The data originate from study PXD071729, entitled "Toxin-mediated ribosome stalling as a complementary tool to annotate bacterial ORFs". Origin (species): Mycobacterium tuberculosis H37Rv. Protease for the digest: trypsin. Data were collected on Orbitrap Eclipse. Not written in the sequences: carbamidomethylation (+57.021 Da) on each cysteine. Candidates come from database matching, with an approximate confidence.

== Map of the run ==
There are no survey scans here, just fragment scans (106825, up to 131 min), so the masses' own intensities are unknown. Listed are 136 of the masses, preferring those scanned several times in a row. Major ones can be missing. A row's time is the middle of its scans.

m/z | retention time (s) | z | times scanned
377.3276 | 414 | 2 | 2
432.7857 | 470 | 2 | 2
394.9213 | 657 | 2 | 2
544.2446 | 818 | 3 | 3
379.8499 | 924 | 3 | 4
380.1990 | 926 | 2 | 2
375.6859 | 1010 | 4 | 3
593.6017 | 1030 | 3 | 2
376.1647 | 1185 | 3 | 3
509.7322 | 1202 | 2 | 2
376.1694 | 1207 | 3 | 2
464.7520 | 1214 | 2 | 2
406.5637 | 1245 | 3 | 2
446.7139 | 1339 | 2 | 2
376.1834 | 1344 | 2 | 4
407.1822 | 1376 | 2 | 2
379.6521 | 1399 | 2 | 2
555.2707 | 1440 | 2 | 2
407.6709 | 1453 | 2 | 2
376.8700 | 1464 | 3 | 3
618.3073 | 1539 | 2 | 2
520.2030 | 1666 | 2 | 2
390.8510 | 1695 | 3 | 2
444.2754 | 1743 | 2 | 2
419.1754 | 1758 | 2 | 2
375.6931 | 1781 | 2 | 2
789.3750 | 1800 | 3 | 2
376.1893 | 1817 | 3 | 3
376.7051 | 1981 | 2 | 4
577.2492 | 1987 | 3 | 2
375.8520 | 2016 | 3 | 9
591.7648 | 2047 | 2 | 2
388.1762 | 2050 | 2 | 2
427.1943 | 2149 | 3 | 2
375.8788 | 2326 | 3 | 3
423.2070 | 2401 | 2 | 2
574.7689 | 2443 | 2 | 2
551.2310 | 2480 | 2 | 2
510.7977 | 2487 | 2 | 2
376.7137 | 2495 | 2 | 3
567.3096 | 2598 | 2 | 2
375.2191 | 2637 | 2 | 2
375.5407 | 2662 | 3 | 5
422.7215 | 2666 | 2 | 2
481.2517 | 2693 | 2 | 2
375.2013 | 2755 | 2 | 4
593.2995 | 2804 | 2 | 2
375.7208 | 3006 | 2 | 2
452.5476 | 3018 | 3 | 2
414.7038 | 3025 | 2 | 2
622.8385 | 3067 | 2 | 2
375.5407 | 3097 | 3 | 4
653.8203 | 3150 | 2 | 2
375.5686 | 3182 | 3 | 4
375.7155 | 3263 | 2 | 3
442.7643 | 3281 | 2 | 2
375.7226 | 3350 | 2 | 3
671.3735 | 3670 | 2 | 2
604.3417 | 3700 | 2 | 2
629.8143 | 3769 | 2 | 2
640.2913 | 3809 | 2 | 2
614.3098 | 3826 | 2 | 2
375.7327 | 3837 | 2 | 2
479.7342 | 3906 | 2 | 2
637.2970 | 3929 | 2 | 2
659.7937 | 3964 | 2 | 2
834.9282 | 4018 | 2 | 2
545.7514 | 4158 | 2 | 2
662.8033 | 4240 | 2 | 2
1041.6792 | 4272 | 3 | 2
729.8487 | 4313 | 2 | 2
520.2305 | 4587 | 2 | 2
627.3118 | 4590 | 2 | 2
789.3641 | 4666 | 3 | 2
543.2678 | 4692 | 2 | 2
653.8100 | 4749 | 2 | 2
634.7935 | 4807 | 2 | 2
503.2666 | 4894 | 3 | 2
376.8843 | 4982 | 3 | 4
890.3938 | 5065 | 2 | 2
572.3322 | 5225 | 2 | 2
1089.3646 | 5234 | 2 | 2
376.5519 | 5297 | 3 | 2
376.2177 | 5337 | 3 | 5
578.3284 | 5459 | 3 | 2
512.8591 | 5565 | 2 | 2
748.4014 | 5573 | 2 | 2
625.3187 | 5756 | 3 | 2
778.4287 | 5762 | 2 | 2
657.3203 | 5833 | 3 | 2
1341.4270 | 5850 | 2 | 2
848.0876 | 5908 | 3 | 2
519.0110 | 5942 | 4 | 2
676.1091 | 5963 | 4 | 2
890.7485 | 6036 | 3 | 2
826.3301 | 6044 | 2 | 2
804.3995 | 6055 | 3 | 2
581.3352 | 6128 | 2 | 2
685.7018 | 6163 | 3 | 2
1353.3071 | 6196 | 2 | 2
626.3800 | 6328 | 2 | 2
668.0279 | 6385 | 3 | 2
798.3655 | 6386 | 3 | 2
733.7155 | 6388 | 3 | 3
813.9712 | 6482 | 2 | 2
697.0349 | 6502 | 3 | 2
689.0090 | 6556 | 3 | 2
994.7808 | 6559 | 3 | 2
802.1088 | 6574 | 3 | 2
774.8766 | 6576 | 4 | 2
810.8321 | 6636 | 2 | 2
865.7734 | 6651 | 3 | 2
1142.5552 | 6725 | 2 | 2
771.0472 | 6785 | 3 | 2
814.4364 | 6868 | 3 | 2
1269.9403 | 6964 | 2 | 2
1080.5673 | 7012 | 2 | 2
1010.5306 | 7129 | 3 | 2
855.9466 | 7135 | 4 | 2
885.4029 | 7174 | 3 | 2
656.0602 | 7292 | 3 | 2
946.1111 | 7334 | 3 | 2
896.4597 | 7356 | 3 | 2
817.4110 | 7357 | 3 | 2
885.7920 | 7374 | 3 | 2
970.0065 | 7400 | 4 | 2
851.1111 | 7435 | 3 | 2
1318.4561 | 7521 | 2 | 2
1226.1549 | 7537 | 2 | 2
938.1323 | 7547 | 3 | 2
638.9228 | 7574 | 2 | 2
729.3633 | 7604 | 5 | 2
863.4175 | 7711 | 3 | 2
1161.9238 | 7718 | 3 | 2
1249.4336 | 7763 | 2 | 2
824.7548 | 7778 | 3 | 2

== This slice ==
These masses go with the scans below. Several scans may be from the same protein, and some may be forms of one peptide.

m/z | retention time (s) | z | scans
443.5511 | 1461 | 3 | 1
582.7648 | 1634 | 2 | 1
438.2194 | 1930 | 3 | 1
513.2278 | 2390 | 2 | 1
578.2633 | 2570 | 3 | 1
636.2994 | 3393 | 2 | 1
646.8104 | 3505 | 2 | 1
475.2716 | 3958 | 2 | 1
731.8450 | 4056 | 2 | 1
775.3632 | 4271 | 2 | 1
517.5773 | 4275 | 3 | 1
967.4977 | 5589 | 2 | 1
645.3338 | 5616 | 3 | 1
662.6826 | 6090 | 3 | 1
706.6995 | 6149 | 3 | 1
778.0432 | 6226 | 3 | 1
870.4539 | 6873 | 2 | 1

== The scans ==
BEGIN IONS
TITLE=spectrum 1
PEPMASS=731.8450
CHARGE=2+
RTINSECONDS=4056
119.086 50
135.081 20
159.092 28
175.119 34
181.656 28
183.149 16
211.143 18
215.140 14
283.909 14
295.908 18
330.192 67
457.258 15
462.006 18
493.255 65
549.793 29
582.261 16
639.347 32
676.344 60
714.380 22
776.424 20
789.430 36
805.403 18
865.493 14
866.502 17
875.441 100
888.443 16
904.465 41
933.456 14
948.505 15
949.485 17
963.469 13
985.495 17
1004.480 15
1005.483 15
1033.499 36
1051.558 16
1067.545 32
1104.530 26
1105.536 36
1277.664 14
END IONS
Matched peaks: y1 +R (175.119), y5 (676.344), y6 +L (789.430), y7 +D (904.465), y8 +E (1033.499), y9 +A (1104.530), y9 M+1 (1105.536)
Proposed peptide: AADTAEDLPEQFR [0.99]

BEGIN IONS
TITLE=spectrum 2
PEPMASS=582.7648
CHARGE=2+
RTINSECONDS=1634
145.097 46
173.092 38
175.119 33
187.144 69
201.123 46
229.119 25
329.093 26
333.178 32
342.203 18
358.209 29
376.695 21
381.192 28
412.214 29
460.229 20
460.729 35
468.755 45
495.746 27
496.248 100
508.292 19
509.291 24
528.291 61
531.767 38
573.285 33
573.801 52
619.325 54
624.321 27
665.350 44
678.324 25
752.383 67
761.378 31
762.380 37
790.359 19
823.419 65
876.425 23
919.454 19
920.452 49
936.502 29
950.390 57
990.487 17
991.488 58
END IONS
Matched peaks: y3 +PNK (358.209), y7 (790.359), y8 +C (950.390), a2 (187.144)
Proposed peptide: TLCESDTPNK [0.90]
Another precursor seems to contribute: EVLASHGAQPR [z=2] - y1 (175.119), b2 (229.119), b3 (342.203), y5 (528.291), y6 (665.350), y7 (752.383), y8 (823.419), y9 (936.502)

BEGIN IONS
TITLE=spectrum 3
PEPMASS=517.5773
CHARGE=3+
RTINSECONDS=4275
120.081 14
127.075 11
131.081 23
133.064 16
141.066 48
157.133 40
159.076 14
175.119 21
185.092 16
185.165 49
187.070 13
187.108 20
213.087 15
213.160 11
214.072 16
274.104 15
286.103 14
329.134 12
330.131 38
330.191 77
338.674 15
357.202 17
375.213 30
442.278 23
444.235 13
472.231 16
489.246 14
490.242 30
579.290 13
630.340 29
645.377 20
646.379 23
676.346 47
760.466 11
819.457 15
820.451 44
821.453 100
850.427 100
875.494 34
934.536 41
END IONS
Matched peaks: y1 +R (175.119), y4 +EQF (579.290), y5 +P (676.346), y5(2+) (338.674), b2 +SA (159.076), b2-18 (141.066), a2 (131.081), imm(F) (120.081)
Proposed peptide: SAADTAEDLPEQFR via the M+1 peak [0.85]; alternatively something else [0.15]

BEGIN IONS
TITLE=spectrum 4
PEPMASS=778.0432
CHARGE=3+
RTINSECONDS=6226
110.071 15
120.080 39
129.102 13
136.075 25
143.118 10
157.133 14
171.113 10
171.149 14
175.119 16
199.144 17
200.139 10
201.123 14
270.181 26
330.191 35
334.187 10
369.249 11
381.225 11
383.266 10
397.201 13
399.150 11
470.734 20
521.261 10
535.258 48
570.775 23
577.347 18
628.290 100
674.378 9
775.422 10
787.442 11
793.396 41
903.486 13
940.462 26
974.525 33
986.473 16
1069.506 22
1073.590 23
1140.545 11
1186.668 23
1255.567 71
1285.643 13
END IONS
Matched peaks: y3 +HPK (381.225), y5 +PV (577.347), y8 +DYM (986.473), y11 +ADI (1285.643), y1-18 (129.102), a2 (157.133), imm(H) (110.071), imm(F) (120.080), imm(Y) (136.075)
Proposed peptide: LAFADAQACVADIDYMPVHPK [0.60]; alternatively something else [0.40]

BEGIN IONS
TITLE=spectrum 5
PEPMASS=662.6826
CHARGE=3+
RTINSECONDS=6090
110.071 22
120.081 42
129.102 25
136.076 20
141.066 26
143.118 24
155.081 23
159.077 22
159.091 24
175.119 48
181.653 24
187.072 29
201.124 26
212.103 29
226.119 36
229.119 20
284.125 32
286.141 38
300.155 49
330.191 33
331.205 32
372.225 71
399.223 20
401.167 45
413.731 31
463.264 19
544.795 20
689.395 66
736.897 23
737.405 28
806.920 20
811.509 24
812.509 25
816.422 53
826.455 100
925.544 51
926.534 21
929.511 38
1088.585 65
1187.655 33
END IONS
Matched peaks: y1 +R (175.119), y7 (689.395), y8 +H (826.455), y8(2+) (413.731), y9(2+) +V (463.264), y10 +Y (1088.585), y10(2+) (544.795), y11 +V (1187.655), y14(2+) +GDI (736.897), b2 +AD (187.072), b3 +V (286.141), b4 +D (401.167), a2 (159.077), int. IS (201.124), int. DL (229.119), int. LGDI (399.223), imm(H) (110.071), imm(Y) (136.076), y14(2+) M+1 (737.405)
Proposed peptide: ADVDLGDIVYVHGAVISSR [0.99]

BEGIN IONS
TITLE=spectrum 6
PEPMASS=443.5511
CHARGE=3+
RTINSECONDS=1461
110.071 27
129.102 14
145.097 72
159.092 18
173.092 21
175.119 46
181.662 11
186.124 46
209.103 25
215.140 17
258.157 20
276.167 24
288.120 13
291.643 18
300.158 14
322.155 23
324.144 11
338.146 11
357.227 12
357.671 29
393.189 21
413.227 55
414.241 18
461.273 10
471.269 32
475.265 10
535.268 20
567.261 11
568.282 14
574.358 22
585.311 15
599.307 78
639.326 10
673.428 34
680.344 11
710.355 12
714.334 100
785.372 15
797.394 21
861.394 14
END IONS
Matched peaks: y1 +R (175.119), y2 +M(+15.99) (322.155), y5 +GGV (535.268), b7 (680.344), y2-64 (258.157), y3-64 (357.227), y5-64 (471.269), y6-64 (585.311), y9-17 (861.394), a2 (215.140), imm(H) (110.071)
Proposed peptide: LEAHSAANGGVM(+15.99)R [0.90]
Another precursor seems to contribute: TADWHTR [z=2] - b2 (173.092), y2 (276.167), b3 (288.120), y3 (413.227), y4 (599.307), y5 (714.334), y6 (785.372)

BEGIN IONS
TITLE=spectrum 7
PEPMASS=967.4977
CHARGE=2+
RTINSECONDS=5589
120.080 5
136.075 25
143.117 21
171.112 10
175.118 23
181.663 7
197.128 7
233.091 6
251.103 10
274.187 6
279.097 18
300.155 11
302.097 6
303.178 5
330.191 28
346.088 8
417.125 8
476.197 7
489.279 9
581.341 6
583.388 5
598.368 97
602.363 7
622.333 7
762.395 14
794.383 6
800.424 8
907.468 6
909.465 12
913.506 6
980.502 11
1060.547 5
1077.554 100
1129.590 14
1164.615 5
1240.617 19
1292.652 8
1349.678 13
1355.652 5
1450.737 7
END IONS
Matched peaks: y1 +R (175.118), y2 +Q (303.178), y5 +PVV (598.368), y7 +SD (800.424), y8 +L (913.506), y10 +SE (1129.590), y11 +Y (1292.652), y12 +G (1349.678), y13 +T (1450.737), b2 +GI (171.112), b3 +E (300.155), y5-17 (581.341), a2 (143.117), int. PV (197.128), int. YS-18 (233.091), int. YS (251.103), imm(Y) (136.075)
Proposed peptide: GIELATGYSELSDPVVQR [0.99]
Another precursor seems to contribute: YDADDDYPAFCIAAATR [z=2] - b2 (279.097), y5 (489.279), y6 (602.363), y7 (762.395), y8 (909.465), y9 (980.502), y10 (1077.554), y11 (1240.617)

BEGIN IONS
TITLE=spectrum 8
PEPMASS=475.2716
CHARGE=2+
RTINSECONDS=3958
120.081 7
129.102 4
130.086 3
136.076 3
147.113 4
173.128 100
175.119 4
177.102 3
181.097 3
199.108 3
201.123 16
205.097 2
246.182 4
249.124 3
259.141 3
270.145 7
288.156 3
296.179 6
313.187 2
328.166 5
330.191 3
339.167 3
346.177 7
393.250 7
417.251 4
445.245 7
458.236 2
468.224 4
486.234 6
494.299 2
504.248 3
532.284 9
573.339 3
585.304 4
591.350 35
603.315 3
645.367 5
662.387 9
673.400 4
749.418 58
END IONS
Matched peaks: y1 +K (147.113), y2 +V (246.182), y3 +F (393.250), y4 +T (494.299), y5 +P (591.350), y5(2+) (296.179), y6 +A (662.387), y7 +S (749.418), b2 +SL (201.123), b3 +S (288.156), y1-18 (129.102), y1-17 (130.086), y5-18 (573.339), y6-17 (645.367), b3-18 (270.145), a2 (173.128), int. PT-18 (181.097), int. PT (199.108), int. TF (249.124), int. PTF-18 (328.166), int. PTF (346.177), int. PTFV (445.245), imm(F) (120.081)
Proposed peptide: SLSAPTFVK [0.99]

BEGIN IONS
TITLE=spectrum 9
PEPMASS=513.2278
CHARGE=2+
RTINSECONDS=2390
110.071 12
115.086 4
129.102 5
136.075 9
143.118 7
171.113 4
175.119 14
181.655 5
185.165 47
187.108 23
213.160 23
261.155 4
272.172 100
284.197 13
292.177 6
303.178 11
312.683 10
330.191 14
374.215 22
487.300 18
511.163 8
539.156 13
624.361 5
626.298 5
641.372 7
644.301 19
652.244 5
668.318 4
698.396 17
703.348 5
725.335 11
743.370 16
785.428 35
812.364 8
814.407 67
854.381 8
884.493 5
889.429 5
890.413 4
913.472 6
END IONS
Matched peaks: -
Proposed peptide: not identified
Some peaks fit a peptide that may have been co-isolated: AAVSGGAPLGAR [z=2] - y1 (175.119), y3 (303.178), y7 (641.372), y8 (698.396), y9 (785.428), y10 (884.493)

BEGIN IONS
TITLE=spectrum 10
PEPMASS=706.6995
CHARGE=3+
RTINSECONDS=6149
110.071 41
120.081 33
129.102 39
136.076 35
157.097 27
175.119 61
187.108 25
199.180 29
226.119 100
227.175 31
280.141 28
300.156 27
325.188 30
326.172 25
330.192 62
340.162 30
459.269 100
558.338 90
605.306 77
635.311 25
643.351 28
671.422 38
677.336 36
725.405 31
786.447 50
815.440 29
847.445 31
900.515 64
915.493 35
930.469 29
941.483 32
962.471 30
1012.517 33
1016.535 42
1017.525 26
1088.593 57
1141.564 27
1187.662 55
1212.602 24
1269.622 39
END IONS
Matched peaks: y1 +R (175.119), y5 (459.269), y6 +V (558.338), y7 +I (671.422), y8 +D (786.447), y9 +E (915.493), y10 +T (1016.535), b3 +AAH (280.141), b6 +PDL (605.306), b8 +PI (815.440), b9 +D (930.469), int. PDL (326.172), imm(H) (110.071)
Proposed peptide: AAHPDLPIDTATEDIVGVAGR [0.99]

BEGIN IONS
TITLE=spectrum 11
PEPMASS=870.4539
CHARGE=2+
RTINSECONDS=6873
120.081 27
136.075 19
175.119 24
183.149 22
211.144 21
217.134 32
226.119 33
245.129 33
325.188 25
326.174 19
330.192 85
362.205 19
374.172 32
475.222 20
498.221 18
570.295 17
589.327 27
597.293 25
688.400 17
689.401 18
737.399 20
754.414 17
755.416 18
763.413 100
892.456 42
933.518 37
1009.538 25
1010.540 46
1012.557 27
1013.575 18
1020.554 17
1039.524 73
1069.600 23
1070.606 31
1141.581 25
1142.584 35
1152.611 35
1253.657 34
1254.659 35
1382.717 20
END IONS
Matched peaks: y1 +R (175.119), y7 (763.413), y8 +E (892.456), y9 +F (1039.524), y10 +L (1152.611), y11 +T (1253.657), b2 +LP (211.144), b5-18 (570.295), a2 (183.149), int. PFE (374.172), int. PFET (475.222), imm(F) (120.081), imm(Y) (136.075), y11 M+1 (1254.659)
Proposed peptide: LPFETLFEPAISYGR [0.99]

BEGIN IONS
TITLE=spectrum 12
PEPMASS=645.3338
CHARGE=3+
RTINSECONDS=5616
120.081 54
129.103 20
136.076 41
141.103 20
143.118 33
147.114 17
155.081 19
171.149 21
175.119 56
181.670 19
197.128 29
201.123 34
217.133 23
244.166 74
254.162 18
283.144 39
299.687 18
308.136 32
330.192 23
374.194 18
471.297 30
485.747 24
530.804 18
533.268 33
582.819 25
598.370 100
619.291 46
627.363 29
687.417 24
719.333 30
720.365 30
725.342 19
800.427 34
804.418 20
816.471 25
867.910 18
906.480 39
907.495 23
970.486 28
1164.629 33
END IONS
Same neutral mass as scan 7, at another charge and at about the same time. Recurring here: scan 7's y1, y5 and y7.
Matched peaks: y1 +R (175.119), y5 (598.370), y5(2+) (299.687), y7 +SD (800.427), a2 (143.118), imm(Y) (136.076)
Proposed peptide: GIELATGYSELSDPVVQR [0.60]; alternatively something else [0.40]

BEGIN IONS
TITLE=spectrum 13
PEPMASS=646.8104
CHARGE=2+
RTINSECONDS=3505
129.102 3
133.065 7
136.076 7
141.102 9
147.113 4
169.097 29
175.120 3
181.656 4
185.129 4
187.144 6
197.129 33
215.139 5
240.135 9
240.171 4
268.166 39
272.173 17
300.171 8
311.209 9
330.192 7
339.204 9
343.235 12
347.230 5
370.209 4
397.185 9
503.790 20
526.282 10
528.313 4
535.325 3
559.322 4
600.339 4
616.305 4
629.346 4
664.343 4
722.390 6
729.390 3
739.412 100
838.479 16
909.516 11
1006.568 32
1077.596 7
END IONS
Matched peaks: y1 +R (175.120), y2 +P (272.173), y6 (616.305), y7 +L (729.390), imm(Y) (136.076)
Proposed peptide: LDDGYLAASDPR [0.90]
Another precursor seems to contribute: LTAPAVPNGQPVK [z=2] - y1 (147.113), b2 (215.139), y3 (343.235), y5 (528.313), y7 (739.412), y8 (838.479), y9 (909.516), y10 (1006.568)

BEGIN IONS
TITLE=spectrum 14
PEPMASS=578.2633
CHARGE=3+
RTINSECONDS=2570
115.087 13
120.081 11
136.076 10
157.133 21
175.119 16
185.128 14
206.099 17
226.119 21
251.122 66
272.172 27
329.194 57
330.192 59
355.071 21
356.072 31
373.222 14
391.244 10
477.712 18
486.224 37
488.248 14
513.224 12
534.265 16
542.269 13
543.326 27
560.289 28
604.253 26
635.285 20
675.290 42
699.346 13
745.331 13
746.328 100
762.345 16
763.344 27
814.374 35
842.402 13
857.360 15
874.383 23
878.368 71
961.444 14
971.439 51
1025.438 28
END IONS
Matched peaks: y1 +R (175.119), y2 +P (272.172), y3 +G (329.194), y5 +CD (604.253), y6 +A (675.290), y7 +A (746.328), y8 +Q (874.383), y9 +P (971.439), y9(2+) (486.224), b2 +IA (185.128), b7 (762.345), y8-17 (857.360), y9-17(2+) (477.712), a2 (157.133), int. PQ (226.119), imm(Y) (136.076)
Proposed peptide: IADYGQNPQAACDGPR [0.99]
Another precursor seems to contribute: MFDQM(+15.99)DTPR [z=2] - y3 (373.222), y4 (488.248), y5 (635.285), y6 (763.344), y7 (878.368), y8 (1025.438)

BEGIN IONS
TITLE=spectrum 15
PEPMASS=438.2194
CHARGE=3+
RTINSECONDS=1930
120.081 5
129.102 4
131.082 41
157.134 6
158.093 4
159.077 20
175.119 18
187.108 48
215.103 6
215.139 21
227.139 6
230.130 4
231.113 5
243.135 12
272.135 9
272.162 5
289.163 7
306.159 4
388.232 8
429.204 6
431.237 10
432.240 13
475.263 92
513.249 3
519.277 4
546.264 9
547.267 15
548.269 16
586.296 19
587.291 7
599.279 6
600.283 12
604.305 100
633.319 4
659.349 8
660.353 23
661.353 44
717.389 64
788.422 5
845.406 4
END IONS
Against scan 6, this peptide measures about 16.00 Da lighter. Shared peaks include scan 6's y1. Moved by the same mass: that scan's y2 to 306.159, y5 to 519.277.
Matched peaks: y1 +R (175.119), y2 +M (306.159), y5 +GGV (519.277), y6 +N (633.319), y12(2+) (600.283), b2 +LE (243.135), y1-17 (158.093), y9-17 (845.406), a2 (215.139)
Proposed peptide: LEAHSAANGGVMR [0.90]
Another precursor seems to contribute: SALESVNR [z=2] - b2 (159.077), b3 (272.162), y2 (289.163), y3 (388.232), y4 (475.263), y5 (604.305), y6 (717.389)

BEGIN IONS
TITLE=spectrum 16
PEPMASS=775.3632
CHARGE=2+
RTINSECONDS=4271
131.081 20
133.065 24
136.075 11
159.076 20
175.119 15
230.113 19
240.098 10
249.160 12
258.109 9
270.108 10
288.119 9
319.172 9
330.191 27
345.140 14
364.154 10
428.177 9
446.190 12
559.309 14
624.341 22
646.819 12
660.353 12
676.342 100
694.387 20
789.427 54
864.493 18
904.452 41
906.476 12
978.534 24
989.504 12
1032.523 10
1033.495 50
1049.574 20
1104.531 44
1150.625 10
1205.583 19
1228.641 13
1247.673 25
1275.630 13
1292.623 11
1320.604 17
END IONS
Against scan 1, the neutral mass is about 87.04 Da heavier. Recurring here: that scan's y1, y5, y6, y7, y8 and y9.
Matched peaks: y1 +R (175.119), y5 (676.342), y6 +L (789.427), y7 +D (904.452), y8 +E (1033.495), y9 +A (1104.531), y10 +T (1205.583), y11 +D (1320.604), b2 +SA (159.076), b3 +A (230.113), b4 +D (345.140), b5 +T (446.190), b5-18 (428.177), a2 (131.081), int. EQ-18 (240.098), int. EQ (258.109), int. ADT-18 (270.108), int. ADT (288.119)
Proposed peptide: SAADTAEDLPEQFR [0.99]
Another precursor seems to contribute: DSTPTANGIYIVGSR [z=2] - y3 (319.172), y6 (694.387), y8 (864.493), y9 (978.534), y10 (1049.574), y11 (1150.625), y12 (1247.673)

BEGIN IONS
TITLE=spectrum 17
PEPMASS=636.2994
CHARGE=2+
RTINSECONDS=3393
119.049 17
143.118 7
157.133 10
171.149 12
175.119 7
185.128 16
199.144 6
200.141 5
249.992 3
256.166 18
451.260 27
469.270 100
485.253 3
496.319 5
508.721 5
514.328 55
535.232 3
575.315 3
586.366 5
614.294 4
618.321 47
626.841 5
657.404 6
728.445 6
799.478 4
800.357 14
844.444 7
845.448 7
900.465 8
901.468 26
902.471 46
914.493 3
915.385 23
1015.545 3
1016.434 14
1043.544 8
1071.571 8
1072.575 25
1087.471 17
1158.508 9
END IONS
Matched peaks: y1 +R (175.119), y3 +FY (485.253), y4 +E (614.294), y6 +GE (800.357), y7 +N(+0.98) (915.385), y8 +T (1016.434), y8(2+) (508.721), y9 +A (1087.471), y10 +A (1158.508), b2 +IA (185.128), b3 +A (256.166), y9-18(2+) (535.232), a2 (157.133)
Proposed peptide: IAATN(+0.98)GEEFYR [0.99]

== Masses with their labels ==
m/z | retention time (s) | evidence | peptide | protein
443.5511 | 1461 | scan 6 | LEAHSAANGGVM(+15.99)R | ggtA
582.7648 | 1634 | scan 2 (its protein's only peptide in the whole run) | TLCESDTPNK | Possible phage PhiRv1 protein (O06605) (rests on one peptide)
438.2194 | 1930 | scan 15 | LEAHSAANGGVMR | ggtA
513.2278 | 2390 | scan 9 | unknown | -
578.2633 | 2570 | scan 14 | IADYGQNPQAACDGPR | ggtA
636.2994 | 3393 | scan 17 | IAATN(+0.98)GEEFYR | ggtA
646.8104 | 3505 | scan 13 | LDDGYLAASDPR | ggtA
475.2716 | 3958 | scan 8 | SLSAPTFVK | lysS1
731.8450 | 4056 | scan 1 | AADTAEDLPEQFR | lysS1
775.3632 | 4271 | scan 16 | SAADTAEDLPEQFR | lysS1
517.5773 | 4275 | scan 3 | SAADTAEDLPEQFR via the M+1 peak | lysS1
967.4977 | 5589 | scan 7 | GIELATGYSELSDPVVQR | lysS1
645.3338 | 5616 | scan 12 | GIELATGYSELSDPVVQR (uncertain) | lysS1, if the peptide is right
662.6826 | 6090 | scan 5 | ADVDLGDIVYVHGAVISSR | lysS1
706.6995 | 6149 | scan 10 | AAHPDLPIDTATEDIVGVAGR | lysS1
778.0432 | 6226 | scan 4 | LAFADAQACVADIDYMPVHPK (uncertain) | ggtA, if the peptide is right
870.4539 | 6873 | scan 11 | LPFETLFEPAISYGR | ggtA

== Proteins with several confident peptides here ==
- Scans 1, 3, 5, 7, 8, 10 and 16: 6 peptides of Lysine--tRNA ligase 1 (lysS1, P9WFU9). These scans cover residues 2-15, 47-67, 109-127, 383-391 and 420-437 of its 505 residues. Scan 12 may belong here too.
- Scans 6, 11, 13, 14, 15 and 17: 5 peptides of Glutathione hydrolase proenzyme (ggtA, A0ABD4PUR2). These scans cover residues 130-144, 199-209, 216-228, 445-460 and 508-519 of its 527 residues. Scan 4 may belong here too.